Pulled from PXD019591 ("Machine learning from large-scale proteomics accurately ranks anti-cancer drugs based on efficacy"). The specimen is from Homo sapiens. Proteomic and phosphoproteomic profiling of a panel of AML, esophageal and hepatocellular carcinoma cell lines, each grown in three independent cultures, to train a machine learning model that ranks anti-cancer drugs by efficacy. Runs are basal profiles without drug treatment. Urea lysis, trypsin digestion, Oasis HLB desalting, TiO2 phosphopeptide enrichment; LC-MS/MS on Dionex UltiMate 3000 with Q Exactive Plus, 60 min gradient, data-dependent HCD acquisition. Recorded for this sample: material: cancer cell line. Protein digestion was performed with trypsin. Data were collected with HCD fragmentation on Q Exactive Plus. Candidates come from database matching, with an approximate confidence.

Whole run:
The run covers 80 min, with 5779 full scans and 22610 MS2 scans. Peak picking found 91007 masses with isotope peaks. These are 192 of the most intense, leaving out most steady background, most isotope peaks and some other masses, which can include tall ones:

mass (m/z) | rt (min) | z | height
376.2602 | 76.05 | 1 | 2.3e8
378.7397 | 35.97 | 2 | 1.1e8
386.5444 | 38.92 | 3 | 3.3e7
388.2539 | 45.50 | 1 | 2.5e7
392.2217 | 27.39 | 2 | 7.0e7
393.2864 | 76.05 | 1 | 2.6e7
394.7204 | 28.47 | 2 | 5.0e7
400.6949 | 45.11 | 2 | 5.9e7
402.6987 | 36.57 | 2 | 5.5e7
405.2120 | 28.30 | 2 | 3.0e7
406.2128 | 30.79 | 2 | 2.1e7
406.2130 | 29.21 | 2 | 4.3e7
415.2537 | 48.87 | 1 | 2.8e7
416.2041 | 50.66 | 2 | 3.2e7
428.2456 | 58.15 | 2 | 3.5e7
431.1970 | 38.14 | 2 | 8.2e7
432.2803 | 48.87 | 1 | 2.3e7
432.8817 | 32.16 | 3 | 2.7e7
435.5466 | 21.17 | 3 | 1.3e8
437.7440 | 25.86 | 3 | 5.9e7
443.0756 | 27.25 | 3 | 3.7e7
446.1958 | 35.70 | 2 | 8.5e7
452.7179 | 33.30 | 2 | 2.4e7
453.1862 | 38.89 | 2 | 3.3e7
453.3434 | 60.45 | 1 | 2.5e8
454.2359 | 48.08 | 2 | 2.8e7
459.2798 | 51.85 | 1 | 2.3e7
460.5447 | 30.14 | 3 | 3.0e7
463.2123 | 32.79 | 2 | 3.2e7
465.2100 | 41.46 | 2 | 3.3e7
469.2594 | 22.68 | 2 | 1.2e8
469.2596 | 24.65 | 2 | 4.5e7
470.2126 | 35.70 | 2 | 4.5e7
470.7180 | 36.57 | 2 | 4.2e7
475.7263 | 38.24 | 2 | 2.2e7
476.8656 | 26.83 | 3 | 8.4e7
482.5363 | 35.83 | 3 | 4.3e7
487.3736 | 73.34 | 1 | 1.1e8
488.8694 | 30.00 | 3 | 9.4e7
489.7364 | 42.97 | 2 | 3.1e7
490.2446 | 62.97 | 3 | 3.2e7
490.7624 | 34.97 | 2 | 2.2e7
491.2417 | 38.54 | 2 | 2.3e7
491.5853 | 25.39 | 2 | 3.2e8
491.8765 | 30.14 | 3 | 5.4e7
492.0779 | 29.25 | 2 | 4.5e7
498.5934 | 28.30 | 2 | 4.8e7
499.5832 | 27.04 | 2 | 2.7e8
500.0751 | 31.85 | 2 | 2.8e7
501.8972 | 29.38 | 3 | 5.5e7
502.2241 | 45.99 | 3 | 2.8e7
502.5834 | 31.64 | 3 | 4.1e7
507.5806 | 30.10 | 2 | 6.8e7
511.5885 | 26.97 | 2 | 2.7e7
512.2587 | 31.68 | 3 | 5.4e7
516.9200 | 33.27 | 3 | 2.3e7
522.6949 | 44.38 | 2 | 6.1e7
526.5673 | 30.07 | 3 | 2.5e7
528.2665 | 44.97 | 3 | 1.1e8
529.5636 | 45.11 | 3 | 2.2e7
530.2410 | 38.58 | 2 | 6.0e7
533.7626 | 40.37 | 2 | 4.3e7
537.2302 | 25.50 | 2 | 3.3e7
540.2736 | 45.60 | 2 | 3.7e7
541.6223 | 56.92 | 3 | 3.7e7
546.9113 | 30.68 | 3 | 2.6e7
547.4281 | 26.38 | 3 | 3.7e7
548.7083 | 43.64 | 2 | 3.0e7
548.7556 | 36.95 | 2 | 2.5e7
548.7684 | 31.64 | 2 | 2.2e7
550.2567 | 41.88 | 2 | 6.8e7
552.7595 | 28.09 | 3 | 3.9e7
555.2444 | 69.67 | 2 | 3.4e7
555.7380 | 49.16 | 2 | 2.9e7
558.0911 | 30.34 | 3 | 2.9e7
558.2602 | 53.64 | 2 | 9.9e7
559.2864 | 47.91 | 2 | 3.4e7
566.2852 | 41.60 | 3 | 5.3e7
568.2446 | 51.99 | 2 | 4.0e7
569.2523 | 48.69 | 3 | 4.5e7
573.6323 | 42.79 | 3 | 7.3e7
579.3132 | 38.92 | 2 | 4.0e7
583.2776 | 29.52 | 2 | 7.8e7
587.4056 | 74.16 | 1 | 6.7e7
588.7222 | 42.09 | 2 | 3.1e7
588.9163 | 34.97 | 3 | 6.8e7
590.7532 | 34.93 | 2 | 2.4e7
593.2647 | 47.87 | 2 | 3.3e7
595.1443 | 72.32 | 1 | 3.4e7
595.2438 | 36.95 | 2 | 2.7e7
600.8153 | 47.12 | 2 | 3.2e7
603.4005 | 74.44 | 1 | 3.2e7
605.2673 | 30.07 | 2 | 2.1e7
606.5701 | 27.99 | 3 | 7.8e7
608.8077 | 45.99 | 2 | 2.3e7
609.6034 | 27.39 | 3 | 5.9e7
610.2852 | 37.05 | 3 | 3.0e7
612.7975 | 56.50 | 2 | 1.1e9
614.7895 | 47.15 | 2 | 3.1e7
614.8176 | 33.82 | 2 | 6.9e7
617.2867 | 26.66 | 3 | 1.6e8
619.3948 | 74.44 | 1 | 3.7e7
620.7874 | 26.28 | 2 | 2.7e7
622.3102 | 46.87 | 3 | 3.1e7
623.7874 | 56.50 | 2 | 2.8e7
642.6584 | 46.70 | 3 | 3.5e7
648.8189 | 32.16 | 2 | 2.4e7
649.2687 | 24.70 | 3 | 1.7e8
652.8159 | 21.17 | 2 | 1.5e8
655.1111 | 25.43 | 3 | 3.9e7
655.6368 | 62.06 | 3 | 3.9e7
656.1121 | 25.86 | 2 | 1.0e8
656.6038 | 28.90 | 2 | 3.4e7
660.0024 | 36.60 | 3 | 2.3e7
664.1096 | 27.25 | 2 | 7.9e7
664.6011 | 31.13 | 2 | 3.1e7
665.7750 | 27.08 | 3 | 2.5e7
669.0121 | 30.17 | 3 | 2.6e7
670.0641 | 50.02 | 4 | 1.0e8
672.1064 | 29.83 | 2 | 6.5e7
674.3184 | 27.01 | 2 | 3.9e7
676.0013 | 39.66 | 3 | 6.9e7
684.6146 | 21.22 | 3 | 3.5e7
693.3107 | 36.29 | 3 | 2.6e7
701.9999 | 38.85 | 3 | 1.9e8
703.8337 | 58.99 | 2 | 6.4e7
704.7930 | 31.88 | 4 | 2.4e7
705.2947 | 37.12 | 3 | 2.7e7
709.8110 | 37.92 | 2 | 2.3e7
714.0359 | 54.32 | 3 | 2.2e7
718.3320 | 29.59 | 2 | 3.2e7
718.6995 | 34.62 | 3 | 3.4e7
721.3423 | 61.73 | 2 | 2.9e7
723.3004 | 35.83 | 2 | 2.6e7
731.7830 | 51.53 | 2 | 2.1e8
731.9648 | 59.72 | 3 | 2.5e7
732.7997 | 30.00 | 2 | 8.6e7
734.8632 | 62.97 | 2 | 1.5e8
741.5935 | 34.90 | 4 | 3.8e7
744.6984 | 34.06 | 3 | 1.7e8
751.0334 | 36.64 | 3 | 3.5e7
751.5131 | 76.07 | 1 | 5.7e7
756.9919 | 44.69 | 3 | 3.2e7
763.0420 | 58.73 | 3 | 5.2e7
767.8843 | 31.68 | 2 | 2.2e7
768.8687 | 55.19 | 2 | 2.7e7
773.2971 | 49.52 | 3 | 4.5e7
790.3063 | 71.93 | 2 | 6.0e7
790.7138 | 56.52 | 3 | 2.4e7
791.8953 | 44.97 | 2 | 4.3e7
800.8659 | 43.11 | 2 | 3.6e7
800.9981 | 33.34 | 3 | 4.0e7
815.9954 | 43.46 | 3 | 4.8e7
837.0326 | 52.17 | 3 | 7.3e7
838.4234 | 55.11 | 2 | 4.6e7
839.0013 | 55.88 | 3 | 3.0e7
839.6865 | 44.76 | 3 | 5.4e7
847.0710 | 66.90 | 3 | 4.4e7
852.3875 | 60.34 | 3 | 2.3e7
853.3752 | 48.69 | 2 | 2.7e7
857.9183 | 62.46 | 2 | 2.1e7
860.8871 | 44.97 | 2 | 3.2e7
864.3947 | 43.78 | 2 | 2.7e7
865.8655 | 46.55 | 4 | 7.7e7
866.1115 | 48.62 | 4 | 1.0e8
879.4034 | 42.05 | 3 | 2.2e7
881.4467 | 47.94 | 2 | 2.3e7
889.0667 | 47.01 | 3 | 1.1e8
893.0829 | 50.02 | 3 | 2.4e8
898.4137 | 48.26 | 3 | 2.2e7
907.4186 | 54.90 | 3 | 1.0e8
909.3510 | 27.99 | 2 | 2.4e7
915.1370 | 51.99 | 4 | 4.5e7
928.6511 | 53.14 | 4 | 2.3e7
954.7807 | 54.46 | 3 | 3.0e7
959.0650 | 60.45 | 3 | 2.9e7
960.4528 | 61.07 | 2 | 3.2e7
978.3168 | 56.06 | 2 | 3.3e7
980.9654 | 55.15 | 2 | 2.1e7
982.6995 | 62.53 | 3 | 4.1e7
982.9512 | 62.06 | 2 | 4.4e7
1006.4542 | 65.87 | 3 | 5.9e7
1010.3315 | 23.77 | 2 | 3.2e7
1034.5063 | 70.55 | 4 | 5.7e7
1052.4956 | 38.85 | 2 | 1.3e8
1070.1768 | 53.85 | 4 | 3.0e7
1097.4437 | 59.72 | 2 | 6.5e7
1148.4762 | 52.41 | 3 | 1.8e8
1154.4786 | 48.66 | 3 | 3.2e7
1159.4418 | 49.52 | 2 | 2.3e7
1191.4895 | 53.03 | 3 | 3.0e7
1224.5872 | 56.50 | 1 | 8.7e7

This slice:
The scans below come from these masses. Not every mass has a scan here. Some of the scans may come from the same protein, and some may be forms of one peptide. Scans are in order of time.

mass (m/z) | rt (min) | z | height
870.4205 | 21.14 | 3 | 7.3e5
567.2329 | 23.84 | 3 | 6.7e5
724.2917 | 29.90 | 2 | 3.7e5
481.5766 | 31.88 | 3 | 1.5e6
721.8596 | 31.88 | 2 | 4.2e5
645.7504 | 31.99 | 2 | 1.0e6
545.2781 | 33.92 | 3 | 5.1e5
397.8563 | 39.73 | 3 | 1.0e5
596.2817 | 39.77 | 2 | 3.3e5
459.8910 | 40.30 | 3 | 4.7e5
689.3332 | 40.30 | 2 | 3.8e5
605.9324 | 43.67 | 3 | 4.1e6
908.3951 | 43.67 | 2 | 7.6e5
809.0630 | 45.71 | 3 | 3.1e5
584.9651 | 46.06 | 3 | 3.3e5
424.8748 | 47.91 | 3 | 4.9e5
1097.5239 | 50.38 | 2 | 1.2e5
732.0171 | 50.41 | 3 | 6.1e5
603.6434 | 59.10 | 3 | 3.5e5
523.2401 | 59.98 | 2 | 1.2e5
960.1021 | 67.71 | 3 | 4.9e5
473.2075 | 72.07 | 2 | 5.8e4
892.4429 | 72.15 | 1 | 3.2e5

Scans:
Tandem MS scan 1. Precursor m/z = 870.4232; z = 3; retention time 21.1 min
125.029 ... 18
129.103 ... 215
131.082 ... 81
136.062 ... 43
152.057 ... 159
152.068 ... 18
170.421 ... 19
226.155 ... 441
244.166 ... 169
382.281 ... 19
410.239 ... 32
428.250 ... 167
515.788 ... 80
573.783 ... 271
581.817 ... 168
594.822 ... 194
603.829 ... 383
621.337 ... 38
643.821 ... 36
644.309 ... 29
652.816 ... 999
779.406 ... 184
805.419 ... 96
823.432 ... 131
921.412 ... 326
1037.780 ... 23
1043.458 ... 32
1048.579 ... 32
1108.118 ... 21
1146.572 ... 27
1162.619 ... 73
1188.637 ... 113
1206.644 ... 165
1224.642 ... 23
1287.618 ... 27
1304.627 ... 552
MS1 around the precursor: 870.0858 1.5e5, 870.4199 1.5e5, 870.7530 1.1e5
Best match: no reliable match

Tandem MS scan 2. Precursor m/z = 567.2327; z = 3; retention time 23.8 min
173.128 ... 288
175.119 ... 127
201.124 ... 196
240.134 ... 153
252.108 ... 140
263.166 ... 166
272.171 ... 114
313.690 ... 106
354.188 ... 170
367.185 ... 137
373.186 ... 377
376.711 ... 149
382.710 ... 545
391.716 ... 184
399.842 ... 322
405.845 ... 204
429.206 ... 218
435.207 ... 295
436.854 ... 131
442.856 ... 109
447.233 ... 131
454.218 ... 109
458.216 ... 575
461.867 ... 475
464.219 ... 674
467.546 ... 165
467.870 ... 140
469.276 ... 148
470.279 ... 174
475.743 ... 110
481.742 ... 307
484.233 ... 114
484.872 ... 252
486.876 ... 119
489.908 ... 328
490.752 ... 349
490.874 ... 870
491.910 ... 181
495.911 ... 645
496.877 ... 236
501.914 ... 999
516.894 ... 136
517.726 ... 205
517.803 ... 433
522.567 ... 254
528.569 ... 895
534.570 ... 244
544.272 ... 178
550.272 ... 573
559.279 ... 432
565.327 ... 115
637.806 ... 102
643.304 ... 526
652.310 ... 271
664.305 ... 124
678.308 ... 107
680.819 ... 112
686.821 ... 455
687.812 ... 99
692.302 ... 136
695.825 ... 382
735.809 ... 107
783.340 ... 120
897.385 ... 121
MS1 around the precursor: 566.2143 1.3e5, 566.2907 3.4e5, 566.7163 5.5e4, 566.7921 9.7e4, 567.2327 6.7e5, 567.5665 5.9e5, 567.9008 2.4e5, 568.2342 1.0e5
Best match: LS(+79.97)GEHSES(+79.97)STPRPR, 0.25; else LS(+79.97)GEHSESS(+79.97)TPRPR, 0.15; else LSGEHS(+79.97)ES(+79.97)STPRPR, 0.15; else LSGEHS(+79.97)ESS(+79.97)TPRPR, 0.10; else another sequence or form, 0.35
Source protein: Pogo transposable element with ZNF domain (POGZ, Q7Z3K3), if the peptide is right
Peak labels, taking the likeliest candidate: y1+ (175.119) | b3-H3PO4+ (240.134) | y4++ (263.166) | y2+ (272.171) | y5++ (313.690) | y7-H3PO4++ (391.716) | precursor-H3PO4+++ (534.570)

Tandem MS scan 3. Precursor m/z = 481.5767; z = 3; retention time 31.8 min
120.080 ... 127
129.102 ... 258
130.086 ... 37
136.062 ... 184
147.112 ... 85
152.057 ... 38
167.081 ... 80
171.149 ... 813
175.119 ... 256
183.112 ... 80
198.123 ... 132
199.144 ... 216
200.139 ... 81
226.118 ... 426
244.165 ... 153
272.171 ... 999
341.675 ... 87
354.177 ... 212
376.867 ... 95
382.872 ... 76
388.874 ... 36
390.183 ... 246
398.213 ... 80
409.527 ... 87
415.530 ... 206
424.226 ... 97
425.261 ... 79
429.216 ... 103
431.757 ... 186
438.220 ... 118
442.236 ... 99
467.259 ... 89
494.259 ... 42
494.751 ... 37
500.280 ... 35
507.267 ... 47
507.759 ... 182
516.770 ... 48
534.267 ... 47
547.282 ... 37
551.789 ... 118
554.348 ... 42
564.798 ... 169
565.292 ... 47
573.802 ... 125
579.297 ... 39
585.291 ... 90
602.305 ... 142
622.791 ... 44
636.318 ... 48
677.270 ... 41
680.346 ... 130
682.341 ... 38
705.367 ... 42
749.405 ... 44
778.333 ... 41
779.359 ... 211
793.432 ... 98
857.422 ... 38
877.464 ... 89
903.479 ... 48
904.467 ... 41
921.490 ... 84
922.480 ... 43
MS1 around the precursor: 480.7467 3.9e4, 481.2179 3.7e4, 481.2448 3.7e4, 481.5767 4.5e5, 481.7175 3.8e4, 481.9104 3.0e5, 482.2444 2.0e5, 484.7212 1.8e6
Best match: VVPQQITHTS(+79.97)PR, 0.95; else VVPQQITHT(+79.97)SPR, 0.05
Source protein: Histone deacetylase complex subunit SAP130 (SAP130, Q9H0E3)
Peak labels, taking the likeliest candidate: a2+ (171.149) | y1+ (175.119) | b2+ (199.144) | y2+ (272.171) | internal PQQ (354.177) | y10+++ (415.530) | y4-H3PO4+ (442.236) | internal PQQI (467.259) | y10-H3PO4++ (573.802) | y5-H3PO4+ (579.297) | y10++ (622.791) | y5+ (677.270) | y6-H3PO4+ (680.346) | internal PQQITH (705.367) | y7-H3PO4+ (793.432) | y8-H3PO4+ (921.490)

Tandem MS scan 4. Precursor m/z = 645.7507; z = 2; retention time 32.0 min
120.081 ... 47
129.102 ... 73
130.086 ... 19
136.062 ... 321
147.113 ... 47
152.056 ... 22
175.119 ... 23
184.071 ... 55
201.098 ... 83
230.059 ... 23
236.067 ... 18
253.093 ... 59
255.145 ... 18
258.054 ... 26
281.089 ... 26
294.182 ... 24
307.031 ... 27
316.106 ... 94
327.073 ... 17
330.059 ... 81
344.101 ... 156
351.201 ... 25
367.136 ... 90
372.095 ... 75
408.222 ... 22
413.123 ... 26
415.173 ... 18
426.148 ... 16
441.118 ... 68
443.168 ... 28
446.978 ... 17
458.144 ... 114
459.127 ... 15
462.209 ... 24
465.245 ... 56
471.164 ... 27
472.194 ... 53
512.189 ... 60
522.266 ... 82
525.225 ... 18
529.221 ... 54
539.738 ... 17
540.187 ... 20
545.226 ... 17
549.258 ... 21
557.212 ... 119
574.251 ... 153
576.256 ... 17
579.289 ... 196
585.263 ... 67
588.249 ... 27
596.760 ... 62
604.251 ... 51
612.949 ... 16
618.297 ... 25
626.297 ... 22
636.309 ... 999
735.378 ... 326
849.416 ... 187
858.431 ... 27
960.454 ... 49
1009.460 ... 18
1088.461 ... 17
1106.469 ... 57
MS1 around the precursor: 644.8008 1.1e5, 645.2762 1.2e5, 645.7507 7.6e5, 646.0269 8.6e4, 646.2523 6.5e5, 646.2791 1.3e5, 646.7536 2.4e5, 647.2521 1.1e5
Best match: NS(+79.97)C(+57.02)NVGGGGGGFK, 0.99
Source protein: 7SK snRNA methylphosphate capping enzyme (MEPCE, Q7L2J0)
Peak labels: Imm-F (120.081) | y1-H2O+ (129.102) | y1-NH3+ (130.086) | y1+ (147.113) | b2-H3PO4+ (184.071) | y2+ (294.182) | b3-H3PO4+ (344.101) | y3+ (351.201) | y4+ (408.222) | b4-H3PO4+ (458.144) | y5+ (465.245) | y6+ (522.266) | y12-H3PO4++ (539.738) | b5-H3PO4+ (557.212) | y7+ (579.289) | precursor-H3PO4++ (596.760) | y8+ (636.309) | y9+ (735.378) | y10+ (849.416) | y11+ (1009.460)

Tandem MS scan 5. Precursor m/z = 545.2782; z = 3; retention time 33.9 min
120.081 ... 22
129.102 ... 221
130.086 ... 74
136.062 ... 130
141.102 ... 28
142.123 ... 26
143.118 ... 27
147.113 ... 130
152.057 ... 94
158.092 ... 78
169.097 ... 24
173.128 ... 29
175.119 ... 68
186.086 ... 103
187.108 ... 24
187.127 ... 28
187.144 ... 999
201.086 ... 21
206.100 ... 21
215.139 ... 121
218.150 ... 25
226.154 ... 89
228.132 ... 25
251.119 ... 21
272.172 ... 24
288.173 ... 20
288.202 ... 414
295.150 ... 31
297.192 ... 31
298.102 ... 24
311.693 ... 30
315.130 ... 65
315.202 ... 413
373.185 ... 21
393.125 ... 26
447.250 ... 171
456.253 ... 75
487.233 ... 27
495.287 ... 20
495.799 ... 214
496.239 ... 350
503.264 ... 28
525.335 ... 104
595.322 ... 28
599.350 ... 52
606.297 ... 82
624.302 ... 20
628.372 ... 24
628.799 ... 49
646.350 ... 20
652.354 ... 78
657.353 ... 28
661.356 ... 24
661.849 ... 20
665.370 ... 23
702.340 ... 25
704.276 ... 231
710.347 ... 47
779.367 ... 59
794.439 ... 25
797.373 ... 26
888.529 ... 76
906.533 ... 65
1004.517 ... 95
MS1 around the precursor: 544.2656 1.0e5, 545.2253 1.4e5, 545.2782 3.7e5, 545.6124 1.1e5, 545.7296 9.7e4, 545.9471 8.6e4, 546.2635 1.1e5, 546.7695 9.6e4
Best match: TLNAETPKSS(+79.97)PLPAK, 0.85; else TLNAETPKS(+79.97)SPLPAK, 0.15
Source protein: 7SK snRNA methylphosphate capping enzyme (MEPCE, Q7L2J0)
Peak labels, taking the likeliest candidate: y1-H2O+ (129.102) | y1-NH3+ (130.086) | y1+ (147.113) | a2+ (187.144) | b2+ (215.139) | y2+ (218.150) | y3-H2O+ (297.192) | internal NAE (315.130) | y3+ (315.202) | y5+ (525.335) | y13-H3PO4++ (661.356) | y13++ (710.347) | y7+ (779.367) | y9-H3PO4+ (906.533) | y9+ (1004.517)

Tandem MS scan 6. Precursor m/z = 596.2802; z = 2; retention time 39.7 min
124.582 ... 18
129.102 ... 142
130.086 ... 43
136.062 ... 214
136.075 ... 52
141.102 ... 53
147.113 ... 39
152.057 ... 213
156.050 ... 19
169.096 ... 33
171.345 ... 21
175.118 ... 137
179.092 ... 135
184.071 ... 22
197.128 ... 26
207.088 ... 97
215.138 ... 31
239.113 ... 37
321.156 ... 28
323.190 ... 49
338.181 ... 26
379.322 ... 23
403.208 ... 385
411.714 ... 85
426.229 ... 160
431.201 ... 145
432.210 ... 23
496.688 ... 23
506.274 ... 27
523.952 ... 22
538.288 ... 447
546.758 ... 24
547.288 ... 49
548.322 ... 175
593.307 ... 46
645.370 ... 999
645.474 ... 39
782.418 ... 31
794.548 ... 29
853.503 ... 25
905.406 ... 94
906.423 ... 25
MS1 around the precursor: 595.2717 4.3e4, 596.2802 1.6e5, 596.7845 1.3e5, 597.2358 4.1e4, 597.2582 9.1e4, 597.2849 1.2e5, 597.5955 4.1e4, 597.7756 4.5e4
Best match: ELS(+79.97)HPPLYR, 0.99
Source protein: Son of sevenless homolog 2 (SOS2, Q07890)
Peak labels: Imm-Y (136.075) | y1+ (175.118) | a2+ (215.138) | y2-NH3+ (321.156) | y5++ (323.190) | y2+ (338.181) | y7-H3PO4++ (426.229) | precursor-H3PO4++ (547.288) | y4+ (548.322) | y5+ (645.370) | y6+ (782.418)

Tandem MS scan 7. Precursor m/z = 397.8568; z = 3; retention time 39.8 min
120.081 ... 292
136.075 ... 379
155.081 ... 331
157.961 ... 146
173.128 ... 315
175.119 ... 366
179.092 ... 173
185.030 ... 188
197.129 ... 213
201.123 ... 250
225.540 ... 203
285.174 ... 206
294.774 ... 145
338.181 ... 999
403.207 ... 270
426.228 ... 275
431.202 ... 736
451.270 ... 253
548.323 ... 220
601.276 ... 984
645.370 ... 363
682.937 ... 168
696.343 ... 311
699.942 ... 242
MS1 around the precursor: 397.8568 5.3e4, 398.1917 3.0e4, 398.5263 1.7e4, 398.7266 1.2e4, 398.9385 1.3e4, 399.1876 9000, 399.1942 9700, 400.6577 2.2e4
Same neutral mass as scan 6, in a different charge state and at about the same time. Recurring here: scan 6's y1+, y2+, y4+ and y5+.
Best match: ELS(+79.97)HPPLYR, 0.99
Source protein: Son of sevenless homolog 2 (SOS2, Q07890)
Peak labels: Imm-Y (136.075) | y1+ (175.119) | y2+ (338.181) | y7-H3PO4++ (426.228) | y3+ (451.270) | y4+ (548.323) | y5+ (645.370)

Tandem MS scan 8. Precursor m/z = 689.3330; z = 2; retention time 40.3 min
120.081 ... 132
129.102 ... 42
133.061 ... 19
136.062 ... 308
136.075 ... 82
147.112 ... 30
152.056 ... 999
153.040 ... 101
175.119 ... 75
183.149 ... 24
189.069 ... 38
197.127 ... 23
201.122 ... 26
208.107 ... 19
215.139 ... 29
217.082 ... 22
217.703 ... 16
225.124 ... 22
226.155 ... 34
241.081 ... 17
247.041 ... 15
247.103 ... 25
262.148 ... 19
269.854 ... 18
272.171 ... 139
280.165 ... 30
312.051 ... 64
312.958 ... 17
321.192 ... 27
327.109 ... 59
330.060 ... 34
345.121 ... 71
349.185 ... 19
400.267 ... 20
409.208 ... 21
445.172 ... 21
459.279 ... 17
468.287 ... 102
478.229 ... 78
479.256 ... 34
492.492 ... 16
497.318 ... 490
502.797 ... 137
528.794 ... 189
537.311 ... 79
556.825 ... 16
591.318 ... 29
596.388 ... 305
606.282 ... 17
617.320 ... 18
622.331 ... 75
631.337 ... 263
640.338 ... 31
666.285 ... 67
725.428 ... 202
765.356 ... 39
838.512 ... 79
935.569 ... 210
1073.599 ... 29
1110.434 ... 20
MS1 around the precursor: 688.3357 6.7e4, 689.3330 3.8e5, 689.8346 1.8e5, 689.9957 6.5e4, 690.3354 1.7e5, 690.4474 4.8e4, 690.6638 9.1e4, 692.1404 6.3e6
Best match: MGSS(+79.97)PLEVPKPR, 0.98
Source protein: Phosphatidylinositol-3,5-bisphosphate 3-phosphatase MTMR14 (MTMR14, Q8NCE2)
Peak labels: y1+ (175.119) | b2+ (189.069) | y2+ (272.171) | b4-H3PO4+ (345.121) | y3+ (400.267) | y8-H2O++ (459.279) | y8++ (468.287) | y4+ (497.318) | y9-H3PO4++ (502.797) | y5+ (596.388) | precursor-H3PO4++ (640.338) | y6+ (725.428) | y7+ (838.512) | y8+ (935.569)

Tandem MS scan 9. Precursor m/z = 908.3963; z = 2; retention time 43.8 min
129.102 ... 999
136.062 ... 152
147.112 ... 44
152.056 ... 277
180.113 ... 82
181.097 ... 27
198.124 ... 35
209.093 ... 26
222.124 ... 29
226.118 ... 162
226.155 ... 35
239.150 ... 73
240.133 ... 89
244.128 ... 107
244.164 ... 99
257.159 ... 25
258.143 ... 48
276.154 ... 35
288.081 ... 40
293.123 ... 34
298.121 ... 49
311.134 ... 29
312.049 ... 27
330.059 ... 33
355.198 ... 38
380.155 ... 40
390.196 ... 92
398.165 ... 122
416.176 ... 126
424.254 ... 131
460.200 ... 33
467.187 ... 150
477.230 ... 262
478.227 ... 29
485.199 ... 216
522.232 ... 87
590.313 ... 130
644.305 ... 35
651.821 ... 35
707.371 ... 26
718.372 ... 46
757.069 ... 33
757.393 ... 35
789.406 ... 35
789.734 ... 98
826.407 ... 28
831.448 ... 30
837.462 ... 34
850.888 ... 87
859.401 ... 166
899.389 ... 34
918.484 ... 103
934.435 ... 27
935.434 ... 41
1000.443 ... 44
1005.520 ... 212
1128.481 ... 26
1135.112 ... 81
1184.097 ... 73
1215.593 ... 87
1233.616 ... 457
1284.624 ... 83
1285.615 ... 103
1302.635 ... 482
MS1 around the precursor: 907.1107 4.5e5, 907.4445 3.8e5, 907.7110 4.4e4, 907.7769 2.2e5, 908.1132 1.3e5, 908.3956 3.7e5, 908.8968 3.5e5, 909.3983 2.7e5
Best match: DGDKS(+79.97)PMSSLQISNEK, 0.99
Source protein: Death domain-associated protein 6 (DAXX, Q9UER7)
Peak labels: y1-H2O+ (129.102) | y1+ (147.112) | internal DK (244.128) | y2-H2O+ (258.143) | y2+ (276.154) | b3+ (288.081) | y3+ (390.196) | b4-H2O+ (398.165) | b4+ (416.176) | y4-NH3+ (460.200) | y4+ (477.230) | b5-H3PO4+ (485.199) | y5+ (590.313) | internal PMSSLQ (644.305) | y12-H3PO4++ (651.821) | y6+ (718.372) | y7+ (831.448) | y15++ (850.888) | precursor-H3PO4++ (859.401) | precursor-H2O++ (899.389) | y8+ (918.484) | b10-H3PO4+ (1000.443) | y9+ (1005.520) | y11-H2O+ (1215.593) | y11+ (1233.616) | y12-H3PO4+ (1302.635)

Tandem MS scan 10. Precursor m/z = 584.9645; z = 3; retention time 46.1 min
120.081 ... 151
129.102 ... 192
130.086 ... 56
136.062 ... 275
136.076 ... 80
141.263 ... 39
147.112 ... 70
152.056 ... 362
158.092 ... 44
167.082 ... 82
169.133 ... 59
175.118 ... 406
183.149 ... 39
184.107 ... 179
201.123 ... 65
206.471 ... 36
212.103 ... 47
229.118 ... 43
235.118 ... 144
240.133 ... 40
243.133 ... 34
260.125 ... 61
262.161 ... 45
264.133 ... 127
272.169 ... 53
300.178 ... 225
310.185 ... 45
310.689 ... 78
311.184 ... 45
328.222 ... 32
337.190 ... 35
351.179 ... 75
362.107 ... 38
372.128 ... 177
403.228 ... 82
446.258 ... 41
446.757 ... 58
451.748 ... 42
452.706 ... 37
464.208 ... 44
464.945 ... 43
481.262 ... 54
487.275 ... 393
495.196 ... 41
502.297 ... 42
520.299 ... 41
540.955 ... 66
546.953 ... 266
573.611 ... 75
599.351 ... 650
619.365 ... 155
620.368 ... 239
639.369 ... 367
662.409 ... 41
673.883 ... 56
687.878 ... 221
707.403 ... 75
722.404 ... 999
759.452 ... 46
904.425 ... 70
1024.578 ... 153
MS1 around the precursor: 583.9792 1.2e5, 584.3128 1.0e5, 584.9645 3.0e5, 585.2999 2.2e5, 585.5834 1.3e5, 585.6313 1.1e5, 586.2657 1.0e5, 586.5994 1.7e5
Best match: NPPS(+79.97)PRPSQLPVLDR, 0.99
Source protein: Helicase SRCAP (SRCAP, Q6ZRS2)
Peak labels: y1-NH3+ (158.092) | y1+ (175.118) | a2+ (184.107) | internal LD-CO (201.123) | b2+ (212.103) | internal LD (229.118) | y5++ (300.178) | y3+ (403.228) | y4+ (502.297) | y14+++ (546.953) | y5+ (599.351) | y11++ (639.369) | y12-H3PO4++ (673.883) | y13-H3PO4++ (722.404) | y9+ (1024.578)

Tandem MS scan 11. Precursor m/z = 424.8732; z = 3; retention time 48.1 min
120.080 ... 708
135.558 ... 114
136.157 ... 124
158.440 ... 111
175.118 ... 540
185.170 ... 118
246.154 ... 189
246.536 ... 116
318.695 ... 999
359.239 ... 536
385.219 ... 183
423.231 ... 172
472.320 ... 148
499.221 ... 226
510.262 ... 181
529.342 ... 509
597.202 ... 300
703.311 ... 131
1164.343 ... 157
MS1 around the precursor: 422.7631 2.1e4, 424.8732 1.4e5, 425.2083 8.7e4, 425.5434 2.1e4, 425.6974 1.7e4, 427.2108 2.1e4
Best match: RSS(+79.97)ADFGLLAR, 0.50; else RS(+79.97)SADFGLLAR, 0.45
Source protein: Exocyst complex component 3-like protein 2 (EXOC3L2, Q2M3D2)
Peak labels, taking the likeliest candidate: Imm-F (120.080) | y1+ (175.118) | y2+ (246.154) | y3+ (359.239) | y8-NH3++ (423.231) | y4+ (472.320) | b5-H3PO4+ (499.221) | y5+ (529.342) | b5+ (597.202) | b7-H3PO4+ (703.311)

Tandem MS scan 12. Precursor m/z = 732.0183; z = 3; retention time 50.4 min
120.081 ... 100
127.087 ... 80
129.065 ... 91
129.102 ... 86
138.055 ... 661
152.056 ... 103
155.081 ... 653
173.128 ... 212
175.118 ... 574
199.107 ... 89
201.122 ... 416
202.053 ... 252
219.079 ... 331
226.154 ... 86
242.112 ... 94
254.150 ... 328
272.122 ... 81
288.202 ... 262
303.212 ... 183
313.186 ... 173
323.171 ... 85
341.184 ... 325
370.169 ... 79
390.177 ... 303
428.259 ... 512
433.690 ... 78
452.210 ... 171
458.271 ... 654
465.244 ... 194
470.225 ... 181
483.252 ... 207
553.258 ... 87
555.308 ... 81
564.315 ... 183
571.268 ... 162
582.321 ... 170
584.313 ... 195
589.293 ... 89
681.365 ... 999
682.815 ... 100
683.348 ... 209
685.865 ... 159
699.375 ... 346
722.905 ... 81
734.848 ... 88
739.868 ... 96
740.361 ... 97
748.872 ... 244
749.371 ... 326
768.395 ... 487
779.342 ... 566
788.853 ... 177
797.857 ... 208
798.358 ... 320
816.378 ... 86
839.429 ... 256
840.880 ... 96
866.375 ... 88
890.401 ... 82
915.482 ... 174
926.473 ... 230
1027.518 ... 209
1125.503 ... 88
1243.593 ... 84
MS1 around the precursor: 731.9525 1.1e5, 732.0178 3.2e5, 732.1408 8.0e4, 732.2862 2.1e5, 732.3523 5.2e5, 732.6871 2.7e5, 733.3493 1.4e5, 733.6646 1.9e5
Best match: GAASTLVPGVSETSASPGS(+79.97)PSVR, 0.99
Source protein: Helicase SRCAP (SRCAP, Q6ZRS2)
Peak labels: internal PG-CO (127.087) | b2+ (129.065) | internal PG (155.081) | y1+ (175.118) | internal SPG (242.112) | internal VPG (254.150) | y7-H3PO4++ (341.184) | b5-H2O+ (370.169) | y7++ (390.177) | y8++ (433.690) | y4+ (458.271) | internal PGVSE (470.225) | b6-H2O+ (483.252) | internal PGVSET (571.268) | b7-H2O+ (582.321) | y6-H3PO4+ (584.313) | y7-H3PO4+ (681.365) | y16-H3PO4++ (748.872) | y16-H3PO4++ 13C (749.371) | y8-H3PO4+ (768.395) | y7+ (779.342) | y16-H2O++ (788.853) | y16++ (797.857) | y16++ 13C (798.358) | y9-H3PO4+ (839.429) | y8+ (866.375) | y10-H3PO4+ (926.473) | y11-H3PO4+ (1027.518) | y13-H3PO4+ (1243.593)

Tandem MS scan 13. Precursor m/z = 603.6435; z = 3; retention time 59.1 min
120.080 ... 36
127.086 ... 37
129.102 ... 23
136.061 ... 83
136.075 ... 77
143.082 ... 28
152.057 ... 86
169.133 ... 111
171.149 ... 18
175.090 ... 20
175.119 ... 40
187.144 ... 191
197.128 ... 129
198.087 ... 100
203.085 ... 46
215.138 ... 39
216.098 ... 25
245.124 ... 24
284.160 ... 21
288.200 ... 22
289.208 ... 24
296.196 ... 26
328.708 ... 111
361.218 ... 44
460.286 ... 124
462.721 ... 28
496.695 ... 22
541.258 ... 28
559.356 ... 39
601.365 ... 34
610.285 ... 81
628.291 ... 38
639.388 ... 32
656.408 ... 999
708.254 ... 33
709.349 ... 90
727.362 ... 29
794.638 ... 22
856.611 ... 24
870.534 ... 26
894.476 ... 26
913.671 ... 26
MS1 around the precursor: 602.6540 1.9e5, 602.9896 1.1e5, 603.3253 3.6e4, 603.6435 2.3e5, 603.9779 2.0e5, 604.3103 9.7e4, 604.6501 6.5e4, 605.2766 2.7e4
Best match: TLS(+79.97)ADASVNTLPVVVSR, 0.50; else TLSADAS(+79.97)VNTLPVVVSR, 0.35; else T(+79.97)LSADASVNTLPVVVSR, 0.10
Source protein: La-related protein 4B (LARP4B, Q92615)
Peak labels, taking the likeliest candidate: y1+ (175.119) | a2+ (187.144) | b2-H2O+ (197.128) | internal NT-H2O (198.087) | b2+ (215.138) | internal NT (216.098) | y2-NH3+ (245.124) | b3-H3PO4+ (284.160) | internal PVV (296.196) | y6++ (328.708) | y3+ (361.218) | y4+ (460.286) | b6-H3PO4+ (541.258) | y5+ (559.356) | b7-H3PO4+ (628.291) | y6+ (656.408) | b7-H2O+ (708.254) | b8-H3PO4+ (727.362) | y8+ (870.534)

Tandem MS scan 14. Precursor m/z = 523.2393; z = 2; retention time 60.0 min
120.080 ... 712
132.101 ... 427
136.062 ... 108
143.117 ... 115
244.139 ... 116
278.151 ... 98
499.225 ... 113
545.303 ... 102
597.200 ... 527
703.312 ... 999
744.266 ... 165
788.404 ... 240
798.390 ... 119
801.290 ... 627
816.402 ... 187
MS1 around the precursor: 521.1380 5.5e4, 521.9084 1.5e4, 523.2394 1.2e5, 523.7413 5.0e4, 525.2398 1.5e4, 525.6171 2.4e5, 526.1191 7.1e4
Best match: RSS(+79.97)ADFGLL, 0.85; else RS(+79.97)SADFGLL, 0.10
Source protein: Exocyst complex component 3-like protein 2 (EXOC3L2, Q2M3D2)
Peak labels, taking the likeliest candidate: Imm-F (120.080) | y1+ (132.101) | b2+ (244.139) | b5-H3PO4+ (499.225) | b5+ (597.200) | b7-H3PO4+ (703.312) | b6+ (744.266) | b7+ (801.290) | b8-H3PO4+ (816.402)

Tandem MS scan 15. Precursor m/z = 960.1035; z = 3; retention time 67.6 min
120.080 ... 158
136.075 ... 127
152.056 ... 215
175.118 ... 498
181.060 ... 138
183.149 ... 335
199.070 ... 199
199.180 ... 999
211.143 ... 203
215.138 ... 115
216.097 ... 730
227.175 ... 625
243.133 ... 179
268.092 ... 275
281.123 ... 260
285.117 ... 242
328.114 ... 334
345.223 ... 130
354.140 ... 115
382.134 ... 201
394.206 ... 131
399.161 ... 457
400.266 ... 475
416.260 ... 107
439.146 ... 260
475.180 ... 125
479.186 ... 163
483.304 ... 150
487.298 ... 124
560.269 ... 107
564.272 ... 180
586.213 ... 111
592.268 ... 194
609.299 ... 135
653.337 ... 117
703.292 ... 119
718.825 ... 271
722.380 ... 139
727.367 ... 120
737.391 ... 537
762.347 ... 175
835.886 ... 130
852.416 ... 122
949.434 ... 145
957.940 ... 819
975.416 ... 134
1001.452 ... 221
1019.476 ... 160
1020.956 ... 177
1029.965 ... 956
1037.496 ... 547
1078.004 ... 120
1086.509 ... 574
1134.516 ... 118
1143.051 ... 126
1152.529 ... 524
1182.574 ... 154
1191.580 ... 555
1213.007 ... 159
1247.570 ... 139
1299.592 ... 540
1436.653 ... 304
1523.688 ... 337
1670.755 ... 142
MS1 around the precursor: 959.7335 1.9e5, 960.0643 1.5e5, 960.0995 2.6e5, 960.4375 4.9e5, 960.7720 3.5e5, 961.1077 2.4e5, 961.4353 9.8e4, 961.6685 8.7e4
Best match: SQS(+79.97)NPILGSPFFSHFDGQDSYAAAVR, 0.99
Source protein: Mitogen-activated protein kinase kinase kinase 20 (MAP3K20, Q9NYL2)
Peak labels: Imm-F (120.080) | Imm-Y (136.075) | y1+ (175.118) | internal PI-CO (183.149) | b2-NH3+ (199.070) | internal IL-CO (199.180) | internal PI (211.143) | b2+ (216.097) | internal IL (227.175) | b3-H3PO4+ (285.117) | y3+ (345.223) | b4-H3PO4+ (399.161) | y4+ (416.260) | y5+ (487.298) | b6-H3PO4+ (609.299) | y13++ (718.825) | b7-H3PO4+ (722.380) | y7+ (737.391) | y14++ (762.347) | y15++ (835.886) | y8+ (852.416) | y17-NH3++ (949.434) | y17++ (957.940) | y18++ (1001.452) | y10-H2O+ (1019.476) | y19-H2O++ (1020.956) | y19++ (1029.965) | y10+ (1037.496) | y20-NH3++ (1078.004) | y20++ (1086.509) | y11-H2O+ (1134.516) | y21++ (1143.051) | y11+ (1152.529) | y22-H2O++ (1182.574) | y22++ (1191.580) | y12+ (1299.592) | y13+ (1436.653) | y14+ (1523.688) | y15+ (1670.755)

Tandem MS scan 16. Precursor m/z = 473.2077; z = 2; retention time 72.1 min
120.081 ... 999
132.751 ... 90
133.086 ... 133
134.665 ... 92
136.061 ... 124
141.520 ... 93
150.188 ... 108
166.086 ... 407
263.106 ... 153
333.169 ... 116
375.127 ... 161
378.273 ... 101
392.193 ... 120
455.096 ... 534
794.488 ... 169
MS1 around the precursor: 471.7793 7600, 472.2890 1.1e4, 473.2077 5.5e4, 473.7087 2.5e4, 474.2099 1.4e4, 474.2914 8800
Best match: no reliable match

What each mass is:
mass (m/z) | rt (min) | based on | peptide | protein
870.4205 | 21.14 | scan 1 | no label | -
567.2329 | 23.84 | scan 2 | LS(+79.97)GEHSES(+79.97)STPRPR (only a guess) | POGZ, if the peptide is right
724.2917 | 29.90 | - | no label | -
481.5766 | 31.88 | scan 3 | VVPQQITHTS(+79.97)PR (site uncertain) | SAP130
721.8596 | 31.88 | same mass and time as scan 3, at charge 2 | VVPQQITHTS(+79.97)PR (site uncertain) | SAP130
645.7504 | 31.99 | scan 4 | NS(+79.97)C(+57.02)NVGGGGGGFK | MEPCE
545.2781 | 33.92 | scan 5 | TLNAETPKSS(+79.97)PLPAK (site uncertain) | MEPCE
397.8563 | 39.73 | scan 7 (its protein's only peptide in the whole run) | ELS(+79.97)HPPLYR | SOS2 (rests on one peptide)
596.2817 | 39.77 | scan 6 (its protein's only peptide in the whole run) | ELS(+79.97)HPPLYR | SOS2 (rests on one peptide)
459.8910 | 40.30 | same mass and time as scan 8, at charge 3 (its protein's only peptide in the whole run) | MGSS(+79.97)PLEVPKPR | MTMR14 (rests on one peptide)
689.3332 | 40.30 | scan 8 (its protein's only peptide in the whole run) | MGSS(+79.97)PLEVPKPR | MTMR14 (rests on one peptide)
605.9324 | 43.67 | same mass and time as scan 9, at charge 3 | DGDKS(+79.97)PMSSLQISNEK | DAXX
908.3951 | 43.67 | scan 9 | DGDKS(+79.97)PMSSLQISNEK | DAXX
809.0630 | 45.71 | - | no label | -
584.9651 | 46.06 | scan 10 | NPPS(+79.97)PRPSQLPVLDR | SRCAP
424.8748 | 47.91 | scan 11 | RSS(+79.97)ADFGLLAR (site uncertain) | EXOC3L2
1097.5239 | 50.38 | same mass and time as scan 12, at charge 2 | GAASTLVPGVSETSASPGS(+79.97)PSVR | SRCAP
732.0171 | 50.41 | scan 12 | GAASTLVPGVSETSASPGS(+79.97)PSVR | SRCAP
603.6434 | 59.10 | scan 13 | TLS(+79.97)ADASVNTLPVVVSR (site uncertain) | LARP4B
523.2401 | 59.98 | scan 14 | RSS(+79.97)ADFGLL (site uncertain) | EXOC3L2
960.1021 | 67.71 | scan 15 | SQS(+79.97)NPILGSPFFSHFDGQDSYAAAVR | MAP3K20
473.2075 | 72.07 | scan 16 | no label | -
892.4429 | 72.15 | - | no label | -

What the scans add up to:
- Scans 4 and 5: 2 peptides of 7SK snRNA methylphosphate capping enzyme (MEPCE, Q7L2J0). These scans cover residues 151-163 and 208-222 of its 689 residues.
- Scans 10 and 12: 2 peptides of Helicase SRCAP (SRCAP, Q6ZRS2). These scans cover residues 2772-2794 and 3013-3027 of its 3230 residues.
- Scans 11 and 14: 2 peptides of Exocyst complex component 3-like protein 2 (EXOC3L2, Q2M3D2). These scans cover residues 99-109 of its 802 residues.